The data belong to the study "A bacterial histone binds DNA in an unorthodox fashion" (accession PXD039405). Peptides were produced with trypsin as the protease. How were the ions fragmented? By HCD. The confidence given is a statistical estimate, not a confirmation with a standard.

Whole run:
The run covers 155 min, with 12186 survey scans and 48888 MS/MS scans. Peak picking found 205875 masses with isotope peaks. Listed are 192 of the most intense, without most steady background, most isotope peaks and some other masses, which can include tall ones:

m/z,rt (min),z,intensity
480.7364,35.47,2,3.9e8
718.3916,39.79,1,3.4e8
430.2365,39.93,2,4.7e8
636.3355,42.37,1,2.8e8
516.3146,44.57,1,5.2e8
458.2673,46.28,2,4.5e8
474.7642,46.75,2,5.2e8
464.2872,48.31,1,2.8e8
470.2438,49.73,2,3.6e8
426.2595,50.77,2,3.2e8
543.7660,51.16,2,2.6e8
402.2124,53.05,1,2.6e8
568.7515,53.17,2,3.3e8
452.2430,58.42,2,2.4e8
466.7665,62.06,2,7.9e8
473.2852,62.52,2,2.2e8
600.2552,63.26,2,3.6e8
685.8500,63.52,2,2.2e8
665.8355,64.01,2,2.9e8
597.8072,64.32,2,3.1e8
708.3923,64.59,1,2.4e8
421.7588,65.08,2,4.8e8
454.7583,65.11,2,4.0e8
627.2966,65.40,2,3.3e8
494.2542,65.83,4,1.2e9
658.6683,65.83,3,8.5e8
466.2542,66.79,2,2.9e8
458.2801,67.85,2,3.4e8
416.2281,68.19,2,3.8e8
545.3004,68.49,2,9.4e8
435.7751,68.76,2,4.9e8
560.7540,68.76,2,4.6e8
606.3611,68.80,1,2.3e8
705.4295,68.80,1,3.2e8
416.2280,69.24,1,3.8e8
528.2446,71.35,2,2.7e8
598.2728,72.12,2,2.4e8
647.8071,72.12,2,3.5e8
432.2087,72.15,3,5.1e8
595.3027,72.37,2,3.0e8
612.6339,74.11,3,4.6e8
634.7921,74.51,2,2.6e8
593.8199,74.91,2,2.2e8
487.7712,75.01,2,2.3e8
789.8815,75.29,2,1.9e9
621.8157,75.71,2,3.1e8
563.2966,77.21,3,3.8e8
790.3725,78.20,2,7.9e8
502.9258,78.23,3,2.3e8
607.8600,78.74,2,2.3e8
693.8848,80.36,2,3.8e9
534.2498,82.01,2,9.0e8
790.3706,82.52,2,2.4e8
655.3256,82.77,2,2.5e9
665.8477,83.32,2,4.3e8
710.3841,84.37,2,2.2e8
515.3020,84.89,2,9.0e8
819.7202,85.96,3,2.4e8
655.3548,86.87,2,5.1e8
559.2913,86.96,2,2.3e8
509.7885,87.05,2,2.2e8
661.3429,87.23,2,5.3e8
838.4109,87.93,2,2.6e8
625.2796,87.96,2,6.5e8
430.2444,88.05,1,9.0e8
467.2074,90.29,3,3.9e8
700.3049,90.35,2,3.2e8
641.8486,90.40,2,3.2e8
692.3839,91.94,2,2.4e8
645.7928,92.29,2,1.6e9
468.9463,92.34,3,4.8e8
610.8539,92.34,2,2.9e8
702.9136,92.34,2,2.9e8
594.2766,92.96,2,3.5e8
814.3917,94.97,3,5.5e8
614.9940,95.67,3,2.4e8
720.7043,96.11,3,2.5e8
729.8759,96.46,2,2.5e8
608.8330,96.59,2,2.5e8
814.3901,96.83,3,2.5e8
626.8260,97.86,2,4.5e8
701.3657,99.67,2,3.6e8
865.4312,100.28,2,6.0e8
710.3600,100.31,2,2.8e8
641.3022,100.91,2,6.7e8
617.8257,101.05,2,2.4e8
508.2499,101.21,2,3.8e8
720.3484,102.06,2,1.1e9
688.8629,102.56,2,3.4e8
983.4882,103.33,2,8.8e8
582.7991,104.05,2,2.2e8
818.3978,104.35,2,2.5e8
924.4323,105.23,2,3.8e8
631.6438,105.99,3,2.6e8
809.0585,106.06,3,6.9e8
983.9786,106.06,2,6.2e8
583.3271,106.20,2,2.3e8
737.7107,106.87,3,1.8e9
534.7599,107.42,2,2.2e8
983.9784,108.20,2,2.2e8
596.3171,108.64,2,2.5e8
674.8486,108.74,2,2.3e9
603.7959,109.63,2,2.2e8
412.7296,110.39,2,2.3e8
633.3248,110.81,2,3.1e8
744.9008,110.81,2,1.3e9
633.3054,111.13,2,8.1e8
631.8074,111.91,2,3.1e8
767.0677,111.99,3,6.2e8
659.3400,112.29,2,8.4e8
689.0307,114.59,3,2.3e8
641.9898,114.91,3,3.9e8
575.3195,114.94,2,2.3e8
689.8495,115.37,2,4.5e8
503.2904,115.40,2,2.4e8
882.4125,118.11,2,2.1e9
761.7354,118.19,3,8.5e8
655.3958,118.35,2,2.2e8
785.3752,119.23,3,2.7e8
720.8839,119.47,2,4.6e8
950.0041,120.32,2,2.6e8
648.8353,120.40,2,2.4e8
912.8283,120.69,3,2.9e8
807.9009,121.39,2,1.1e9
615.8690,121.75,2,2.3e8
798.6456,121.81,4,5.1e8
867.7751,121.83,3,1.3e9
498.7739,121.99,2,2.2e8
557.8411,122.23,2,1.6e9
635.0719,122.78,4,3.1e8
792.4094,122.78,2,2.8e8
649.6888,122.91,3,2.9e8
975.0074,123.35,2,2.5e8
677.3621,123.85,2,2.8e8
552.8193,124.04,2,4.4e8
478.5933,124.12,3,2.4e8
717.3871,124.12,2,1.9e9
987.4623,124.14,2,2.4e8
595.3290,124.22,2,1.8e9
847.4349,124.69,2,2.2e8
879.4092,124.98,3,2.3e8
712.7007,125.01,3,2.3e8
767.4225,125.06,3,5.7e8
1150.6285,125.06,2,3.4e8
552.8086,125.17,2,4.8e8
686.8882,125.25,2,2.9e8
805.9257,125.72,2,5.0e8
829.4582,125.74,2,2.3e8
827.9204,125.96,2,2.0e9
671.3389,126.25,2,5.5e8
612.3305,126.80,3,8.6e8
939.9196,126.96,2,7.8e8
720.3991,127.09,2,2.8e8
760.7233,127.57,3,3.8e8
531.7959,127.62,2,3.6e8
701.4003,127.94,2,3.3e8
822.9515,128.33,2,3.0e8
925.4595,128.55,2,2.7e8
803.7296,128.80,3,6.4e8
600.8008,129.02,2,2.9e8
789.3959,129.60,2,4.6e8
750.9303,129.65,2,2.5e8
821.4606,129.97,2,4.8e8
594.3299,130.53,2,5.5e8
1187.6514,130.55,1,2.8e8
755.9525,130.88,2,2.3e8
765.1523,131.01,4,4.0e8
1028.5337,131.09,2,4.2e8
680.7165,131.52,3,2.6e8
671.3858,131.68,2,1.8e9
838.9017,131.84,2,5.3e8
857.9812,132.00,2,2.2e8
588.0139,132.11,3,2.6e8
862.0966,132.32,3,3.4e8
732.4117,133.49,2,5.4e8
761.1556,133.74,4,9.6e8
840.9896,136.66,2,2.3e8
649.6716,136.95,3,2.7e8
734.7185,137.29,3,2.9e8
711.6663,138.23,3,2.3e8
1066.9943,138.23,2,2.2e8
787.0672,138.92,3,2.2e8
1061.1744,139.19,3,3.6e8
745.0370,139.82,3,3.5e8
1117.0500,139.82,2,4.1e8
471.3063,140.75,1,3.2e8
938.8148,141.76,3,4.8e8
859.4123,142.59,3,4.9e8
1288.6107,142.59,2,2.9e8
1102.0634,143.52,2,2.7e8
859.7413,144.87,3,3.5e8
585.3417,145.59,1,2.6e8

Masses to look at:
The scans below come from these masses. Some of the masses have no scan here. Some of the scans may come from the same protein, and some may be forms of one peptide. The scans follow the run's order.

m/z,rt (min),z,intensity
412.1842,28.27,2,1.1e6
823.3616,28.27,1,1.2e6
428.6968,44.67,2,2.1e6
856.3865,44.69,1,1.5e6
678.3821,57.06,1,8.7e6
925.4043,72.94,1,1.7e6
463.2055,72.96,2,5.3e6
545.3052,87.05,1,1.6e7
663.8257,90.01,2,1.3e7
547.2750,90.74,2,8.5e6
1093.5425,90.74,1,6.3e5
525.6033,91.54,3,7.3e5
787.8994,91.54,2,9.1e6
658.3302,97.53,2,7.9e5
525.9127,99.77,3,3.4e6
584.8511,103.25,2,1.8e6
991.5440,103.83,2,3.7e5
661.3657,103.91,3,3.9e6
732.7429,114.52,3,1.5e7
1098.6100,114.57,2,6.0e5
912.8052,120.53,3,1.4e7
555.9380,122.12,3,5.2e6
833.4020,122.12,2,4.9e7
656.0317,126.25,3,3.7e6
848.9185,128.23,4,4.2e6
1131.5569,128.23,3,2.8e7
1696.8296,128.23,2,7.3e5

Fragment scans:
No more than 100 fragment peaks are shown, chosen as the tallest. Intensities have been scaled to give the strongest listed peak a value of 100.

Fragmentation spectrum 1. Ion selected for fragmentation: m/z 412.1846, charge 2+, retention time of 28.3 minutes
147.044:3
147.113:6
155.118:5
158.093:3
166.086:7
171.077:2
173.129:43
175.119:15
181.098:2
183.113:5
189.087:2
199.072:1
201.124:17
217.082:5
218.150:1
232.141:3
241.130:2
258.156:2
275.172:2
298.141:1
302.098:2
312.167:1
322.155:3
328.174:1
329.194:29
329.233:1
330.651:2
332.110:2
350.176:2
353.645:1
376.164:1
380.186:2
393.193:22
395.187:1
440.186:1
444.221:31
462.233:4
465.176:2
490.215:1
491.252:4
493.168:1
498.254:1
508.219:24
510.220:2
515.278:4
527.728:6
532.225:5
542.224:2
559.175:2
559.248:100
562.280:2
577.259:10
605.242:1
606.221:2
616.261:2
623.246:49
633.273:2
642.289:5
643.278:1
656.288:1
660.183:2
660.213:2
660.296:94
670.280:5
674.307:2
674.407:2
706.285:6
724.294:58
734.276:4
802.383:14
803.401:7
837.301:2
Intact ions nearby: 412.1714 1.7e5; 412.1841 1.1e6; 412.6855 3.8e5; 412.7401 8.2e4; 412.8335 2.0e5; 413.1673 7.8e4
Candidates:
1. VTDDAM[+15.9949]R, probability 99%
Source protein: Urocanate hydratase (hutU, Q6MJM2)
Marked peaks:
* 158.093 = y1-NH3
* 173.129 = a2
* 175.119 = y1
* 183.113 = b2-H2O
* 201.124 = b2
* 258.156 = y2-CH4SO
* 298.141 = b3-H2O
* 302.098 = int. DDA
* 322.155 = y2
* 329.194 = y3-CH4SO
* 332.110 = int. TDD
* 353.645 = y6-H2O^2+
* 376.164 = y3-NH3
* 380.186 = p-CH4SO^2+
* 393.193 = y3
* 444.221 = y4-CH4SO
* 508.219 = y4
* 559.248 = y5-CH4SO
* 605.242 = y5-H2O
* 606.221 = y5-NH3
* 623.246 = y5
* 660.296 = y6-CH4SO
* 706.285 = y6-H2O
* 724.294 = y6

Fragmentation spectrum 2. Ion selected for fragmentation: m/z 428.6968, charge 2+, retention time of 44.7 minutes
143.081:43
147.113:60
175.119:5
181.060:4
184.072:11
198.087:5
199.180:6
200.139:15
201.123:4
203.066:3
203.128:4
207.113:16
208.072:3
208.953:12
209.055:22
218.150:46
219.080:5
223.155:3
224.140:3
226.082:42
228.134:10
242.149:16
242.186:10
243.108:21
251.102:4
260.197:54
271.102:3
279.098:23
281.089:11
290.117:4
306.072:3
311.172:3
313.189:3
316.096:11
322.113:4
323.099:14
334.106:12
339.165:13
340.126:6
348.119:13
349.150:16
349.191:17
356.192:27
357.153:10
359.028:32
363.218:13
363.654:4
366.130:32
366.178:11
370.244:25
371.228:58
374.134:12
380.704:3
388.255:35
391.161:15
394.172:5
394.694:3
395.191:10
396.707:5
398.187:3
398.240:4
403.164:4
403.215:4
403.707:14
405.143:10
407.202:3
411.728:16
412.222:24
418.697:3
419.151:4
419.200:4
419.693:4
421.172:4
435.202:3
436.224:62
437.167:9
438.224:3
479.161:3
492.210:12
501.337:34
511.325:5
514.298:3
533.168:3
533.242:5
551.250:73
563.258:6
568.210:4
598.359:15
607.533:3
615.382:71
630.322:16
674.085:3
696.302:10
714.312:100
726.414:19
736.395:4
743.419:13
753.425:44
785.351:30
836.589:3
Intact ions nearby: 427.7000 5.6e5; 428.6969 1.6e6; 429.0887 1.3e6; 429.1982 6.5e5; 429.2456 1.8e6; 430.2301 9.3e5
Candidates:
1. AAYDSMAK, probability 99%
Source protein: Urocanate hydratase (hutU, Q6MJM2)
Marked peaks:
* 143.081 = b2
* 147.113 = y1
* 200.139 = y2-H2O
* 201.123 = y2-NH3
* 218.150 = y2
* 290.117 = int. SMA
* 316.096 = int. DSM-H2O
* 334.106 = int. DSM
* 348.119 = int. YDS-H2O
* 349.150 = y6-NH3^2+
* 349.191 = y3
* 366.130 = int. YDS
* 403.164 = b4-H2O
* 405.143 = int. DSMA
* 419.200 = y4-NH3
* 419.693 = p-H2O^2+
* 421.172 = b4
* 436.224 = y4
* 437.167 = int. AYDS
* 533.242 = y5-H2O
* 551.250 = y5
* 696.302 = y6-H2O
* 714.312 = y6
* 785.351 = y7
Probable co-eluting peptide: NQNIQLK [z=2] - b2 243.108, y2 260.197, b3 357.153, y3 388.255, y4 501.337, y5 615.382

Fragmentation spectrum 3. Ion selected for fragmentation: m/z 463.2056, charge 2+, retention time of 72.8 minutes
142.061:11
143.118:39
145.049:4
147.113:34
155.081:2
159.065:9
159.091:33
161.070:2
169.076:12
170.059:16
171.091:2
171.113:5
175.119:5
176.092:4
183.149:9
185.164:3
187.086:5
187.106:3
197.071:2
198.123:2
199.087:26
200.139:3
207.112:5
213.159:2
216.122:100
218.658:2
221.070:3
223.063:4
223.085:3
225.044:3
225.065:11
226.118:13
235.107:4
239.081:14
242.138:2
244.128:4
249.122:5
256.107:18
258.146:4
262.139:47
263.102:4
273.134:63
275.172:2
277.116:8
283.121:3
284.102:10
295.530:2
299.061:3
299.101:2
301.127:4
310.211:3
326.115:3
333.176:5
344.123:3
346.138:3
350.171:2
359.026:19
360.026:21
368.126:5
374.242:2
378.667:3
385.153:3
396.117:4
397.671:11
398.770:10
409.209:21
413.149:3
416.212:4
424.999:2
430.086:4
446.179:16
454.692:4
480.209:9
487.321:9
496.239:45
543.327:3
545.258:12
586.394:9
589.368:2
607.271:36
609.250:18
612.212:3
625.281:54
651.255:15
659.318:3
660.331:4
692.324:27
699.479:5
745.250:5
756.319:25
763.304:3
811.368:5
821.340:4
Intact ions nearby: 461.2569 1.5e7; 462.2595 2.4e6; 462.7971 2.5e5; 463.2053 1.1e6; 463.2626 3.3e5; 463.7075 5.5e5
Candidates:
1. NWESFDK, probability 99%
Source protein: Urocanate hydratase (hutU, Q6MJM2)
Marked peaks:
* 147.113 = y1
* 159.091 = W immonium
* 244.128 = y2-H2O
* 262.139 = y2
* 273.134 = a2
* 283.121 = b2-H2O
* 284.102 = b2-NH3
* 301.127 = b2
* 397.671 = y6-NH3^2+
* 409.209 = y3
* 413.149 = b3-NH3
* 454.692 = p-NH3^2+
* 496.239 = y4
* 607.271 = y5-H2O
* 625.281 = y5
* 811.368 = y6
Probable co-eluting peptide: AGPLVIVQK [z=2] - b3 226.118, y2 275.172, y3 374.242, y4 487.321, y5 586.394, y6 699.479

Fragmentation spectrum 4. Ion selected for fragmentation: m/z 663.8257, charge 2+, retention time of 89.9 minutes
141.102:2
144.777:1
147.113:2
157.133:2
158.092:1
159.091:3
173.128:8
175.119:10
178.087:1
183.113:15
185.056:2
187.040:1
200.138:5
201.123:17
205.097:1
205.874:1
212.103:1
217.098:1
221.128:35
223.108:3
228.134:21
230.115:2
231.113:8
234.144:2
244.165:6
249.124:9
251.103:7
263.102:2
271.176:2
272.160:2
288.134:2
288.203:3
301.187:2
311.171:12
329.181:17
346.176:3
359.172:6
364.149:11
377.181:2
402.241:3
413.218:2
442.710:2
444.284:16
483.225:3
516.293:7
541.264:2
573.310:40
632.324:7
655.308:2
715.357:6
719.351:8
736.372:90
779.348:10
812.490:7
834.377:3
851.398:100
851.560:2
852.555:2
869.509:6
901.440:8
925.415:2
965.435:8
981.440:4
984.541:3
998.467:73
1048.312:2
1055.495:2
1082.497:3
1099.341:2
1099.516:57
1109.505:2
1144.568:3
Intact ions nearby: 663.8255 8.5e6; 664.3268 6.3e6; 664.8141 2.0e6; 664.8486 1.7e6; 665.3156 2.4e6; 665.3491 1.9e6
Candidates:
1. GAVTFDYGNNLR, probability 99%
Source protein: Urocanate hydratase (hutU, Q6MJM2)
Marked peaks:
* 158.092 = y1-NH3
* 173.128 = int. VT-CO
* 175.119 = y1
* 183.113 = int. VT-H2O
* 200.138 = a3
* 201.123 = int. VT
* 221.128 = int. TF-CO
* 228.134 = b3
* 231.113 = int. TF-H2O
* 249.124 = int. TF
* 263.102 = int. FD
* 271.176 = y2-NH3
* 272.160 = int. AVT
* 288.203 = y2
* 301.187 = a4
* 311.171 = b4-H2O
* 329.181 = b4
* 364.149 = int. TFD
* 402.241 = y3
* 516.293 = y4
* 573.310 = y5
* 655.308 = p-NH3^2+
* 719.351 = y6-NH3
* 736.372 = y6
* 834.377 = y7-NH3
* 851.398 = y7
* 981.440 = y8-NH3
* 998.467 = y8
* 1082.497 = y9-NH3
* 1099.516 = y9

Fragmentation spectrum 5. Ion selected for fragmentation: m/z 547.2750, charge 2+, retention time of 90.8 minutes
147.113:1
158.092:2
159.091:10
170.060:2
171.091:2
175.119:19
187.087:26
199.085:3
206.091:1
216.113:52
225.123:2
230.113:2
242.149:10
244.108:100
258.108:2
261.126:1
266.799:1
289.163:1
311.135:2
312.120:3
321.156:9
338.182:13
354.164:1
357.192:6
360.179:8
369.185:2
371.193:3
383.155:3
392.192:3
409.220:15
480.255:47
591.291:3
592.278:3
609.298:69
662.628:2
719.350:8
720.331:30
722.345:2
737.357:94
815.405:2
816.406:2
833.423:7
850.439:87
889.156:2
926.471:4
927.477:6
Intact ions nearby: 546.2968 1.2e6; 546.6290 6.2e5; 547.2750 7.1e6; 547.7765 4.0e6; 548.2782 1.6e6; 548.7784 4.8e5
Candidates:
1. GWLQEAAYR, probability 99%
Source protein: Urocanate hydratase (hutU, Q6MJM2)
Marked peaks:
* 158.092 = y1-NH3
* 159.091 = W immonium
* 175.119 = y1
* 216.113 = a2
* 230.113 = int. QE-CO
* 242.149 = int. LQ
* 244.108 = b2
* 258.108 = int. QE
* 321.156 = y2-NH3
* 338.182 = y2
* 357.192 = b3
* 360.179 = y6-H2O^2+
* 369.185 = y6^2+
* 371.193 = int. LQE
* 392.192 = y3-NH3
* 409.220 = y3
* 480.255 = y4
* 591.291 = y5-H2O
* 592.278 = y5-NH3
* 609.298 = y5
* 719.350 = y6-H2O
* 720.331 = y6-NH3
* 737.357 = y6
* 850.439 = y7

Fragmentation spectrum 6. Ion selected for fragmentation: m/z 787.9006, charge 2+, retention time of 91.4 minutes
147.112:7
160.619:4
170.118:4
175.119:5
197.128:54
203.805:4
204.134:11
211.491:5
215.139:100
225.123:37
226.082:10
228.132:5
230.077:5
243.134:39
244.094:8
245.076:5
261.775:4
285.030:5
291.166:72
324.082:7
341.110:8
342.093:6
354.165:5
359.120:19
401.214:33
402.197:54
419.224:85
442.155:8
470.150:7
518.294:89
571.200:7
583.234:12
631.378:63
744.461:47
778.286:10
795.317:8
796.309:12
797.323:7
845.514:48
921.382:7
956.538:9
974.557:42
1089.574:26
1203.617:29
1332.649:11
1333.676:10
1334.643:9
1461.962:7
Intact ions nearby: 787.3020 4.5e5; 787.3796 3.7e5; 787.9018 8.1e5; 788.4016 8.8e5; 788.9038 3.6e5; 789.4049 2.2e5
Candidates:
1. ELENDETLLVQSGK, probability 99%
Source protein: Urocanate hydratase (hutU, Q6MJM2)
Marked peaks:
* 147.112 = y1
* 204.134 = y2
* 215.139 = a2
* 225.123 = b2-H2O
* 226.082 = int. EN-H2O
* 228.132 = int. VQ
* 230.077 = int. ND
* 243.134 = b2
* 244.094 = int. EN
* 245.076 = int. DE
* 291.166 = y3
* 341.110 = int. END-H2O
* 354.165 = b3-H2O
* 359.120 = int. END
* 401.214 = y4-H2O
* 402.197 = y4-NH3
* 419.224 = y4
* 518.294 = y5
* 583.234 = b5-H2O
* 631.378 = y6
* 744.461 = y7
* 845.514 = y8
* 956.538 = y9-H2O
* 974.557 = y9
* 1089.574 = y10
* 1203.617 = y11
* 1332.649 = y12

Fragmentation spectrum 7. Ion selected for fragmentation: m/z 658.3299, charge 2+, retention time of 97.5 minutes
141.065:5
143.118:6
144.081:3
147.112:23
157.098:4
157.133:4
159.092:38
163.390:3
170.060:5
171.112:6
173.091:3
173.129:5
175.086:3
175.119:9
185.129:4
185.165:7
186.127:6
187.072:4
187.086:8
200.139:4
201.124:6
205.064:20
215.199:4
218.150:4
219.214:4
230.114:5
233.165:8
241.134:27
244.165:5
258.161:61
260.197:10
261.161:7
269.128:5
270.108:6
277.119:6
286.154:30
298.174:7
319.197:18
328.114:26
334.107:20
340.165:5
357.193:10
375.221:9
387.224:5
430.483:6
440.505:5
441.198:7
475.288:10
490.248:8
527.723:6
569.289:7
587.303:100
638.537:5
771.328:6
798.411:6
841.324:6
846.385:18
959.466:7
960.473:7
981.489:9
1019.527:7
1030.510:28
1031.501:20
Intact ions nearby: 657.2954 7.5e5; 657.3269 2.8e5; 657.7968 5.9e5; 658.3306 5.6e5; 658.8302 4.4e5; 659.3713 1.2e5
Candidates:
1. WVALSGDPN[+0.9840]DIK, probability 99%
Source protein: Urocanate hydratase (hutU, Q6MJM2)
Marked peaks:
* 143.118 = int. VA-CO
* 147.112 = y1
* 157.133 = int. AL-CO
* 159.092 = W immonium
* 171.112 = int. VA
* 173.129 = int. LS-CO
* 185.129 = int. AL
* 201.124 = int. LS
* 258.161 = a2
* 260.197 = y2
* 270.108 = int. GDP
* 286.154 = b2
* 328.114 = int. DPN[+0.9840]
* 357.193 = b3
* 375.221 = y3
* 441.198 = int. PN[+0.9840]DI
* 490.248 = y4
* 569.289 = y5-H2O
* 587.303 = y5
* 846.385 = y8
* 959.466 = y9
* 960.473 = y9 isotope
* 1030.510 = y10

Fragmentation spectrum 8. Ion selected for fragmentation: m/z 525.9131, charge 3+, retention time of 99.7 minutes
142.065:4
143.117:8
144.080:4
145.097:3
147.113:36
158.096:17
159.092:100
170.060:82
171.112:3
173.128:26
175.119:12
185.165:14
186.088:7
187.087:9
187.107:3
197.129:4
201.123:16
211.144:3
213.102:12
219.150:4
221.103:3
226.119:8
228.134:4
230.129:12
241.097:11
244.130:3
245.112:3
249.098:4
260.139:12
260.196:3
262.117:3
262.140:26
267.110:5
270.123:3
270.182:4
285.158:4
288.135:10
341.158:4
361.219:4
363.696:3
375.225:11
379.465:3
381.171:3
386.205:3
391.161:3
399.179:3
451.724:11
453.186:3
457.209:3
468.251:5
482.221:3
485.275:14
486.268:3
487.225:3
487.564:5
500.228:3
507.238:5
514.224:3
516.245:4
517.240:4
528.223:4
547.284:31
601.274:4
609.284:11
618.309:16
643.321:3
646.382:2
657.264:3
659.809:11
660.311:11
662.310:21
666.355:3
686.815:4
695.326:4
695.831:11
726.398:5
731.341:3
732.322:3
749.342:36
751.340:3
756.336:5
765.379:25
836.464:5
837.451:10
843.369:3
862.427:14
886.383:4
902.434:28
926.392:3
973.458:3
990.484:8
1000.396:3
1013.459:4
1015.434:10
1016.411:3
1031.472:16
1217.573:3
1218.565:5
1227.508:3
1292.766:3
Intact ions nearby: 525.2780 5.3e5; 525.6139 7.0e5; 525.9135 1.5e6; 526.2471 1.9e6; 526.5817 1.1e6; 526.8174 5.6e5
Candidates:
1. WATWEHFNELDK, probability 99%
Source protein: Urocanate hydratase (hutU, Q6MJM2)
Marked peaks:
* 147.113 = y1
* 159.092 = W immonium
* 230.129 = a2
* 244.130 = y2-H2O
* 245.112 = y2-NH3
* 262.140 = y2
* 341.158 = b3-H2O
* 375.225 = y3
* 391.161 = int. FNE
* 399.179 = int. HFN
* 451.724 = y7^2+
* 453.186 = int. WEH
* 507.238 = y8-H2O^2+
* 516.245 = y8^2+
* 528.223 = b8-NH3^2+
* 609.284 = y9^2+
* 618.309 = y5
* 659.809 = y10^2+
* 660.311 = y10^2+ isotope
* 686.815 = y11-NH3^2+
* 695.326 = y11^2+
* 765.379 = y6
* 902.434 = y7
* 1013.459 = y8-H2O
* 1031.472 = y8
* 1217.573 = y9

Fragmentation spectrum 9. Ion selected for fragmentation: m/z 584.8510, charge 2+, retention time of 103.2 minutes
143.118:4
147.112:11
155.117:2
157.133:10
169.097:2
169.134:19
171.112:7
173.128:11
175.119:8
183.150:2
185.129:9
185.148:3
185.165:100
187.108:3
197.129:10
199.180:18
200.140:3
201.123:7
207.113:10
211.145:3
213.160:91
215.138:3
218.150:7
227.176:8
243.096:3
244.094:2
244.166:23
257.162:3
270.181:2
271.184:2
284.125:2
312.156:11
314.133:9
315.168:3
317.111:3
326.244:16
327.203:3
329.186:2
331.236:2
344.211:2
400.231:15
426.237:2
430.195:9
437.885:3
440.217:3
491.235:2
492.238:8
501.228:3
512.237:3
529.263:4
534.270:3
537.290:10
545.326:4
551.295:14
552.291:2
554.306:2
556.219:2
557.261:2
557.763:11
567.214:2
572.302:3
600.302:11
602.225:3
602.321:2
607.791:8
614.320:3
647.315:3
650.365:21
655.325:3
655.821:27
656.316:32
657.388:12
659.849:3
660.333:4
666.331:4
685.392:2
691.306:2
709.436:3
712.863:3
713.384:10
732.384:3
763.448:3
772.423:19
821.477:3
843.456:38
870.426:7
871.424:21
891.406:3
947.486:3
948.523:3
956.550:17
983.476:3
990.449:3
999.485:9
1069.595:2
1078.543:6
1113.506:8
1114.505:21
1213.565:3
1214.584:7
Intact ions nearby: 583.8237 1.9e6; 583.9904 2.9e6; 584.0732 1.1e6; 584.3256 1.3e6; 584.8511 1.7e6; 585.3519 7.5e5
Candidates:
1. VLLAN[+0.9840]SNLVPK, probability 95%
Source protein: Urocanate hydratase (hutU, Q6MJM2)
Marked peaks:
* 147.112 = y1
* 185.165 = a2
* 213.160 = b2
* 244.166 = y2
* 315.168 = int. SNL
* 317.111 = int. N[+0.9840]SN
* 326.244 = b3
* 327.203 = int. NLV
* 430.195 = int. N[+0.9840]SNL
* 657.388 = y6
* 685.392 = a7
* 713.384 = b7
* 772.423 = y7
* 843.456 = y8
* 956.550 = y9

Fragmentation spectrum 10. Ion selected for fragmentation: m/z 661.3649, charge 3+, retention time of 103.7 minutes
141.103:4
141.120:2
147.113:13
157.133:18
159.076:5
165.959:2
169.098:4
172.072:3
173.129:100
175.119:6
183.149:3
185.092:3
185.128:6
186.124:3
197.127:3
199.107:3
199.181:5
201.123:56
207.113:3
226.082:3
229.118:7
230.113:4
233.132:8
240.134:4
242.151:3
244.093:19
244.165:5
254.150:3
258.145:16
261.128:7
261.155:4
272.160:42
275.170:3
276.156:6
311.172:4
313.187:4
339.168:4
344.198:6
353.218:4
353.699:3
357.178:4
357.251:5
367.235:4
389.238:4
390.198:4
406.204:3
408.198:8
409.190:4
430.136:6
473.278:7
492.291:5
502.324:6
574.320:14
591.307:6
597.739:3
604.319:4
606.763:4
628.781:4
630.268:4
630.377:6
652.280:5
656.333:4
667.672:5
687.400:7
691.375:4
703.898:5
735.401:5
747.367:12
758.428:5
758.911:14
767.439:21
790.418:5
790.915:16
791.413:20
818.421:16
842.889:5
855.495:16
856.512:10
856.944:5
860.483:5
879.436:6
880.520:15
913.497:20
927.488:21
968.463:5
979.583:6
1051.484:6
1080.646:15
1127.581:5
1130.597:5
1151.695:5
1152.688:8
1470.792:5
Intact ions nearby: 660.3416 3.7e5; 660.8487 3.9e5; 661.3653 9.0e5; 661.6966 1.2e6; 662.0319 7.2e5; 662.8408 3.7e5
Candidates:
1. SIALQGNM[+15.9949]ATVIHQLIEK, probability 99%
Source protein: Urocanate hydratase (hutU, Q6MJM2)
Marked peaks:
* 147.113 = y1
* 157.133 = int. IA-CO
* 172.072 = int. GN
* 173.129 = a2
* 185.128 = int. IA
* 201.123 = b2
* 242.151 = int. LQ
* 244.165 = a3
* 254.150 = b3-H2O
* 258.145 = y2-H2O
* 272.160 = b3
* 276.156 = y2
* 313.187 = int. ALQ
* 367.235 = b4-H2O
* 389.238 = y3
* 492.291 = int. IHQL
* 502.324 = y4
* 630.377 = y5
* 735.401 = y13^2+
* 767.439 = y6
* 790.418 = y14-H2O^2+
* 790.915 = y14-NH3^2+
* 791.413 = y14-NH3^2+ isotope
* 880.520 = y7
* 979.583 = y8
* 1080.646 = y9
* 1151.695 = y10

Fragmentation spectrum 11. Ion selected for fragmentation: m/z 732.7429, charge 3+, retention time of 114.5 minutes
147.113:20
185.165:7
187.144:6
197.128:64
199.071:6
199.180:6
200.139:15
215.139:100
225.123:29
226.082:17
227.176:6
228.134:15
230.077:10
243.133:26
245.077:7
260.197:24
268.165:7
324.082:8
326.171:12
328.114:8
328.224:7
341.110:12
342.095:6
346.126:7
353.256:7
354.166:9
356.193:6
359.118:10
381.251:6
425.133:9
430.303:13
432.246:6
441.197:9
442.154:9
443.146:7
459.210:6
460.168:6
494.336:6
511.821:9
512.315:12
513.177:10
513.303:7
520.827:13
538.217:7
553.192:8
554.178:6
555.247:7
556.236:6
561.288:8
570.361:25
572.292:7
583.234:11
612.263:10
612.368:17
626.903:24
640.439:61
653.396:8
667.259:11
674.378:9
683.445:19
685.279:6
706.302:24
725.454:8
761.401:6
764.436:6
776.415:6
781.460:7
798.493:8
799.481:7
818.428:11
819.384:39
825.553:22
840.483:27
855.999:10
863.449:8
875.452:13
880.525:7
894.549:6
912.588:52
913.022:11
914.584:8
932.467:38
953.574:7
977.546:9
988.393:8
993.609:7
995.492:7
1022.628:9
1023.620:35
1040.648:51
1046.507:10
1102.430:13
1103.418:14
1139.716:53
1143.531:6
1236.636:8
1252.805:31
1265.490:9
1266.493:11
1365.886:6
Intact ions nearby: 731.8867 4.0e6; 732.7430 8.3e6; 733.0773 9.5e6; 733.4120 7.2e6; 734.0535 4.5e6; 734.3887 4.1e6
Compared with scan 6, this peptide measures about 621.42 Da heavier. Recurring here: scan 6's b2 and y1. Shifted by that mass: scan 6's y2 to 825.553 (y8 here), y3 to 912.588 (y9 here), y4 to 1040.648 (y10 here), y5 to 1139.716 (y11 here), y6 to 1252.805 (y12 here).
Candidates:
1. ELENDETLLVQSGKPIGILK, probability 99%
Source protein: Urocanate hydratase (hutU, Q6MJM2)
Marked peaks:
* 147.113 = y1
* 187.144 = y3^2+
* 199.180 = int. LL-CO
* 200.139 = int. VQ-CO
* 215.139 = a2
* 225.123 = b2-H2O
* 227.176 = int. LL
* 228.134 = int. VQ
* 230.077 = int. ND
* 243.133 = b2
* 245.077 = int. DE
* 260.197 = y2
* 268.165 = int. PIG
* 328.114 = int. DET-H2O
* 328.224 = int. TLL
* 341.110 = int. END-H2O
* 346.126 = int. DET
* 354.166 = b3-H2O
* 359.118 = int. END
* 381.251 = int. PIGI
* 430.303 = y4
* 459.210 = int. DETL
* 460.168 = int. NDET
* 494.336 = int. PIGIL
* 511.821 = y10-H2O^2+
* 512.315 = y10-NH3^2+
* 520.827 = y10^2+
* 570.361 = y11^2+
* 583.234 = b5-H2O
* 626.903 = y12^2+
* 640.439 = y6
* 683.445 = y13^2+
* 725.454 = y14-NH3^2+
* 798.493 = y15^2+
* 825.553 = y8
* 855.999 = y16^2+
* 875.452 = b16-NH3^2+
* 912.588 = y9
* 913.022 = y17^2+
* 977.546 = y18^2+
* 1022.628 = y10-H2O
* 1023.620 = y10-NH3
* 1040.648 = y10
* 1139.716 = y11
* 1252.805 = y12
* 1365.886 = y13

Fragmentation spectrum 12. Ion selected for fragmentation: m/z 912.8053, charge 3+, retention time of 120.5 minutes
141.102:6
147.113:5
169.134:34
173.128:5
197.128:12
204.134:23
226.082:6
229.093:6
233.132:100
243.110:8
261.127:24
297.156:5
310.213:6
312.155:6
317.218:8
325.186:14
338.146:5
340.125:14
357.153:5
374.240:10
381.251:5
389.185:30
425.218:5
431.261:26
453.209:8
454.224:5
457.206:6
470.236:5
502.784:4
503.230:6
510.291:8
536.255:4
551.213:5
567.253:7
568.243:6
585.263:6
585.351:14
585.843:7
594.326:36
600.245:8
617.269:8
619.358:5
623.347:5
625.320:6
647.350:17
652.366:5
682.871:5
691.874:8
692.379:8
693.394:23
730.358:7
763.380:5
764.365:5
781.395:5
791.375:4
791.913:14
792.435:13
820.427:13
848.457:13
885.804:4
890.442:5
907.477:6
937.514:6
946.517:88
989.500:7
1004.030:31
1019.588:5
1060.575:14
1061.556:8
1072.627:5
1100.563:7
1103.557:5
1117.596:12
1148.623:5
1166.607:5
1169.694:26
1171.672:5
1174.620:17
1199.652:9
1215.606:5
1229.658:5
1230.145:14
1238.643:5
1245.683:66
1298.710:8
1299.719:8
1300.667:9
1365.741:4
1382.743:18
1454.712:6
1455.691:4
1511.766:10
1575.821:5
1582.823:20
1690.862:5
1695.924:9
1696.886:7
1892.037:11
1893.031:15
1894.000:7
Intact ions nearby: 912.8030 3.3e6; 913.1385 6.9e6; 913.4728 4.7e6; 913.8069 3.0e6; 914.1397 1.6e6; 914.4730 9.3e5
Candidates:
1. M[+15.9949]IQNNLDPVIAEHPENLVVYGGIGK, probability 99%
Source protein: Urocanate hydratase (hutU, Q6MJM2)
Marked peaks:
* 147.113 = y1
* 197.128 = b2-CH4SO
* 204.134 = y2
* 229.093 = int. NN
* 233.132 = a2
* 243.110 = int. QN
* 261.127 = b2
* 310.213 = int. PVI
* 312.155 = int. DPV
* 317.218 = y3
* 325.186 = b3-CH4SO
* 338.146 = int. AEH
* 357.153 = int. QNN
* 374.240 = y4
* 381.251 = int. PVIA
* 389.185 = b3
* 431.261 = y5
* 457.206 = int. NNLD
* 470.236 = int. IQNN
* 503.230 = b4
* 510.291 = int. PVIAE
* 594.326 = y6
* 600.245 = b5-NH3
* 617.269 = b5
* 623.347 = y12^2+
* 647.350 = int. PVIAEH
* 652.366 = int. PENLVV
* 682.871 = y13-H2O^2+
* 691.874 = y13^2+
* 692.379 = y13^2+ isotope
* 693.394 = y7
* 730.358 = b6
* 791.913 = y15^2+
* 848.457 = y16^2+
* 937.514 = y18-H2O^2+
* 946.517 = y18^2+
* 1004.030 = y19^2+
* 1019.588 = y10
* 1060.575 = y20^2+
* 1117.596 = y21^2+
* 1148.623 = y11
* 1174.620 = y22^2+
* 1230.145 = y23-NH3^2+
* 1238.643 = y23^2+
* 1245.683 = y12
* 1382.743 = y13
* 1582.823 = y15
* 1695.924 = y16
* 1892.037 = y18
* 1893.031 = y18 isotope

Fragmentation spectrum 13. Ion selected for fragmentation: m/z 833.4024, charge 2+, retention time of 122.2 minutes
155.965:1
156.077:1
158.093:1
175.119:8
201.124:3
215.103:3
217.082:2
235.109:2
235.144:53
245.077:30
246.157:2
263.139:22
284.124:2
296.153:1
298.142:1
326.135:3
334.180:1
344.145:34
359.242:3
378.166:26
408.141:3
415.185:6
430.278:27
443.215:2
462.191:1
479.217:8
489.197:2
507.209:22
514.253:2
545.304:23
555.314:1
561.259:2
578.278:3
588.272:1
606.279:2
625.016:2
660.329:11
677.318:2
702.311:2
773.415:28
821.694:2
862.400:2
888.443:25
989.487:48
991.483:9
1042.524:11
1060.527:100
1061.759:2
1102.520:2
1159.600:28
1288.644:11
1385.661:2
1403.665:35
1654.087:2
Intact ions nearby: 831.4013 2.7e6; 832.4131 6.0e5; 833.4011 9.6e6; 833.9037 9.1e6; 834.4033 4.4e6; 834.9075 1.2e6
Candidates:
1. YVDEVATDLDDALAR, probability 99%
Source protein: Urocanate hydratase (hutU, Q6MJM2)
Marked peaks:
* 158.093 = y1-NH3
* 175.119 = y1
* 215.103 = int. VD
* 217.082 = int. TD
* 235.144 = a2
* 245.077 = int. DE
* 246.157 = y2
* 263.139 = b2
* 326.135 = int. VDE-H2O
* 344.145 = int. VDE
* 359.242 = y3
* 378.166 = b3
* 415.185 = int. DEVA
* 430.278 = y4
* 443.215 = int. VDEV
* 479.217 = a4
* 489.197 = b4-H2O
* 507.209 = b4
* 545.304 = y5
* 578.278 = a5
* 588.272 = b5-H2O
* 606.279 = b5
* 660.329 = y6
* 677.318 = b6
* 773.415 = y7
* 888.443 = y8
* 989.487 = y9
* 1042.524 = y10-H2O
* 1060.527 = y10
* 1159.600 = y11
* 1288.644 = y12
* 1385.661 = y13-H2O
* 1403.665 = y13

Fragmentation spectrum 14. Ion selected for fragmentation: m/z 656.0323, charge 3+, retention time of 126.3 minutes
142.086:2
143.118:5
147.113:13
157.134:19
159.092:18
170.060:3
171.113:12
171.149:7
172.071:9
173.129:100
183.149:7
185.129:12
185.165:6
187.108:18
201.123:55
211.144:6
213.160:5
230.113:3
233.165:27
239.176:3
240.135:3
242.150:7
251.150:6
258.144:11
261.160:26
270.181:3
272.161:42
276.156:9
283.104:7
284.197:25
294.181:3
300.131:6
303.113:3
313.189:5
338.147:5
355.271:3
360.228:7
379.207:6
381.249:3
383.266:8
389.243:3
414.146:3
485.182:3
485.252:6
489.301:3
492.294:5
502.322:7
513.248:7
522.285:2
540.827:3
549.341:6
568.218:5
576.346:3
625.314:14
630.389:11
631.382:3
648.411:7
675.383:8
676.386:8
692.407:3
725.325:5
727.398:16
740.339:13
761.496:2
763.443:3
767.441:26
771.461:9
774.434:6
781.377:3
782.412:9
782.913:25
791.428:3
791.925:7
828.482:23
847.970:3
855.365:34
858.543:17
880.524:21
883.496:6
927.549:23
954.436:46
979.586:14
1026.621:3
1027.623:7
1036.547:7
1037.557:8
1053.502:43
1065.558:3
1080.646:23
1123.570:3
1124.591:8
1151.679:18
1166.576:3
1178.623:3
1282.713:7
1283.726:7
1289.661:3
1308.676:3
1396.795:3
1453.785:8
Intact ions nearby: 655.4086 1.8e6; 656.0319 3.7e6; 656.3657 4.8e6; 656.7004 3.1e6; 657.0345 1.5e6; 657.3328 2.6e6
Compared with scan 10, this peptide measures about 16.00 Da lighter. The peaks in common include that scan's y3, y4, y5, y6, y7, y8, y9 and y10. Shifted by that mass, divided by the ion's charge: that scan's y13^2+ to 727.398.
Candidates:
1. SIALQGNMATVIHQLIEK, probability 99%
Source protein: Urocanate hydratase (hutU, Q6MJM2)
Marked peaks:
* 147.113 = y1
* 173.129 = a2
* 201.123 = b2
* 258.144 = y2-H2O
* 272.161 = b3
* 276.156 = y2
* 300.131 = int. QGN
* 303.113 = int. GNM
* 313.189 = int. ALQ
* 379.207 = int. IHQ
* 389.243 = y3
* 492.294 = int. IHQL
* 502.322 = y4
* 540.827 = y9^2+
* 576.346 = y10^2+
* 630.389 = y5
* 727.398 = y13^2+
* 767.441 = y6
* 782.412 = y14-H2O^2+
* 782.913 = y14-NH3^2+
* 791.428 = y14^2+
* 847.970 = y15^2+
* 880.524 = y7
* 883.496 = y16^2+
* 979.586 = y8
* 1080.646 = y9
* 1151.679 = y10
* 1282.713 = y11
* 1283.726 = y11 isotope
* 1453.785 = y13

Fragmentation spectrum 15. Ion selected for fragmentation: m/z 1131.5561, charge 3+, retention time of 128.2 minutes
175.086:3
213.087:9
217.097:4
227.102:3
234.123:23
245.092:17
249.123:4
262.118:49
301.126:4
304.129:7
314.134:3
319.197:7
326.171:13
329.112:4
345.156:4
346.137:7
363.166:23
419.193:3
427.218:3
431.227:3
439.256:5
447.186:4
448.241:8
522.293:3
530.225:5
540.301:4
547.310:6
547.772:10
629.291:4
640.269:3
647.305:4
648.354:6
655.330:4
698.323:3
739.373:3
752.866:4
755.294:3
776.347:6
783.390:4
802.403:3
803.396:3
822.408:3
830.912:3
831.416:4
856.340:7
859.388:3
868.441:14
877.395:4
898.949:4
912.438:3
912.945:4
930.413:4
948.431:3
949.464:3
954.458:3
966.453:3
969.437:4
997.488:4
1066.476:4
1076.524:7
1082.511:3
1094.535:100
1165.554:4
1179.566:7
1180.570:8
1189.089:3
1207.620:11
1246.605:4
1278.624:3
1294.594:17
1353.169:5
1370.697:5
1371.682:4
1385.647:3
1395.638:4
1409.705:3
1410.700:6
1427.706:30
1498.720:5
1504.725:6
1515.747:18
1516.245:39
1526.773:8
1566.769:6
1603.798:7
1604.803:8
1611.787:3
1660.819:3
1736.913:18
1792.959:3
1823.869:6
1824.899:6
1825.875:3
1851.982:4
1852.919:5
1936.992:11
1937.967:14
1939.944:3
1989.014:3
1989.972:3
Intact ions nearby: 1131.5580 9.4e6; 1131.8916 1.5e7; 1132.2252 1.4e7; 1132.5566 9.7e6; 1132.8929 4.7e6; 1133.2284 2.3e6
Candidates:
1. NFTPDLLTDQTSAHDPLVGYIPEGYTVETAK, probability 99%
Source protein: Urocanate hydratase (hutU, Q6MJM2)
Marked peaks:
* 213.087 = int. PD
* 227.102 = int. PE
* 234.123 = a2
* 245.092 = b2-NH3
* 249.123 = int. FT
* 262.118 = b2
* 314.134 = int. TPD
* 319.197 = y3
* 326.171 = int. PDL
* 345.156 = b3-H2O
* 346.137 = b3-NH3
* 363.166 = b3
* 427.218 = int. TPDL
* 431.227 = int. GYIP
* 439.256 = int. PDLL
* 447.186 = int. PEGY
* 448.241 = y4
* 540.301 = int. PDLLT
* 547.310 = y5
* 547.772 = y10^2+
* 647.305 = int. PEGYTV
* 648.354 = y6
* 655.330 = int. PDLLTD
* 868.441 = y8
* 877.395 = b16^2+
* 997.488 = y9
* 1076.524 = y10-H2O
* 1094.535 = y10
* 1207.620 = y11
* 1246.605 = b11
* 1353.169 = y25^2+
* 1370.697 = y12
* 1409.705 = y26^2+
* 1427.706 = y13
* 1515.747 = y28^2+
* 1516.245 = y28^2+ isotope
* 1526.773 = y14
* 1736.913 = y16
* 1989.014 = y18

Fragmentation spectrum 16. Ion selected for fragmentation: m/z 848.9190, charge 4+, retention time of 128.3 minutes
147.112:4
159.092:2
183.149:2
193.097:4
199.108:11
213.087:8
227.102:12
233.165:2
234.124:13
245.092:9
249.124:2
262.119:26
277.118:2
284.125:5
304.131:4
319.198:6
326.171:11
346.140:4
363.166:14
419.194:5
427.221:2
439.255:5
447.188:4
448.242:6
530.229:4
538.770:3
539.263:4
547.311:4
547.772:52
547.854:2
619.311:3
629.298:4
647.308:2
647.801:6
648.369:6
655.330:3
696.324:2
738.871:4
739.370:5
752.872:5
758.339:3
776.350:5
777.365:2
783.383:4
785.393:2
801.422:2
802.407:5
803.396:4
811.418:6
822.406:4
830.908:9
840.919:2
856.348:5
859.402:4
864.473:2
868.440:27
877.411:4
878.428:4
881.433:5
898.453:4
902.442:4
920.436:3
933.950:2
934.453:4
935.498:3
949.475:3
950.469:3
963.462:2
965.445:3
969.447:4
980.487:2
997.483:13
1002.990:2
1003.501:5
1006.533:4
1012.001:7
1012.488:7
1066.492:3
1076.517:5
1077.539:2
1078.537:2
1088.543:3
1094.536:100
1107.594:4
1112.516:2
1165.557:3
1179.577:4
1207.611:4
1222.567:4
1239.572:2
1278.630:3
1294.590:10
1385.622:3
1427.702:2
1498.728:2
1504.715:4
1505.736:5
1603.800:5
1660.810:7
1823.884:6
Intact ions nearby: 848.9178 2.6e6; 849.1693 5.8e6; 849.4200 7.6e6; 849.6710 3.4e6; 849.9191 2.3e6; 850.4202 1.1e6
The same neutral mass as scan 15, in a different charge state and at about the same time. The peaks in common include that scan's y4, y5, y8, y9, y10, y10^2+, y11 and y13.
Candidates:
1. NFTPDLLTDQTSAHDPLVGYIPEGYTVETAK, probability 99%
Source protein: Urocanate hydratase (hutU, Q6MJM2)
Marked peaks:
* 147.112 = y1
* 199.108 = int. TP
* 213.087 = int. PD
* 227.102 = int. PE
* 234.124 = a2
* 245.092 = b2-NH3
* 249.124 = int. FT
* 262.119 = b2
* 284.125 = int. PEG
* 319.198 = y3
* 326.171 = int. PDL
* 346.140 = b3-NH3
* 363.166 = b3
* 427.221 = int. TPDL
* 439.255 = int. PDLL
* 447.188 = int. PEGY
* 448.242 = y4
* 538.770 = y10-H2O^2+
* 539.263 = y10-NH3^2+
* 547.311 = y5
* 547.772 = y10^2+
* 655.330 = int. PDLLTD
* 801.422 = b7
* 811.418 = y7
* 868.440 = y8
* 877.411 = b16^2+
* 902.442 = y25^3+
* 933.950 = b17^2+
* 934.453 = b17^2+ isotope
* 997.483 = y9
* 1002.990 = b19-H2O^2+
* 1012.001 = b19^2+
* 1076.517 = y10-H2O
* 1094.536 = y10
* 1179.577 = y22-H2O^2+
* 1207.611 = y11
* 1427.702 = y13

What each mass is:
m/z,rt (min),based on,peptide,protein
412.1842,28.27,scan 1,VTDDAM[+15.9949]R,hutU
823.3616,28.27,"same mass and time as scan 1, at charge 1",VTDDAM[+15.9949]R,hutU
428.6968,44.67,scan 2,AAYDSMAK,hutU
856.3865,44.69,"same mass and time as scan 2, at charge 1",AAYDSMAK,hutU
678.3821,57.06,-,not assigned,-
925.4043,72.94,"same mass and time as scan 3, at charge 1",NWESFDK,hutU
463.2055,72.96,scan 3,NWESFDK,hutU
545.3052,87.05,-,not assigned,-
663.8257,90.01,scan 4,GAVTFDYGNNLR,hutU
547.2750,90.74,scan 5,GWLQEAAYR,hutU
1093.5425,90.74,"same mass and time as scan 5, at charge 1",GWLQEAAYR,hutU
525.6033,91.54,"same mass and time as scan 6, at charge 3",ELENDETLLVQSGK,hutU
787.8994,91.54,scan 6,ELENDETLLVQSGK,hutU
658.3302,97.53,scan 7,WVALSGDPN[+0.9840]DIK,hutU
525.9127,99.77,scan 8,WATWEHFNELDK,hutU
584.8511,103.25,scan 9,VLLAN[+0.9840]SNLVPK,hutU
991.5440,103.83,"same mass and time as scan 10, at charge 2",SIALQGNM[+15.9949]ATVIHQLIEK,hutU
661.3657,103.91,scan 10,SIALQGNM[+15.9949]ATVIHQLIEK,hutU
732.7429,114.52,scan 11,ELENDETLLVQSGKPIGILK,hutU
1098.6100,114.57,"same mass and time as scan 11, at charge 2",ELENDETLLVQSGKPIGILK,hutU
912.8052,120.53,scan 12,M[+15.9949]IQNNLDPVIAEHPENLVVYGGIGK,hutU
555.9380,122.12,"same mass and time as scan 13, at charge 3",YVDEVATDLDDALAR,hutU
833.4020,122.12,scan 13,YVDEVATDLDDALAR,hutU
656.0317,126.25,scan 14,SIALQGNMATVIHQLIEK,hutU
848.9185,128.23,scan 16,NFTPDLLTDQTSAHDPLVGYIPEGYTVETAK,hutU
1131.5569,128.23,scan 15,NFTPDLLTDQTSAHDPLVGYIPEGYTVETAK,hutU
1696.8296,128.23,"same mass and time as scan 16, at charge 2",NFTPDLLTDQTSAHDPLVGYIPEGYTVETAK,hutU

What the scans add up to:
- Scans 1, 2, 3, 4, 5, 6, 7, 8, 9, 10, 11, 12, 13, 14, 15 and 16: 14 peptides of Urocanate hydratase (hutU, Q6MJM2). These scans cover residues 21-54, 58-64, 71-90, 98-120, 208-222, 234-282, 295-302, 314-325 and 360-378 of its 552 residues.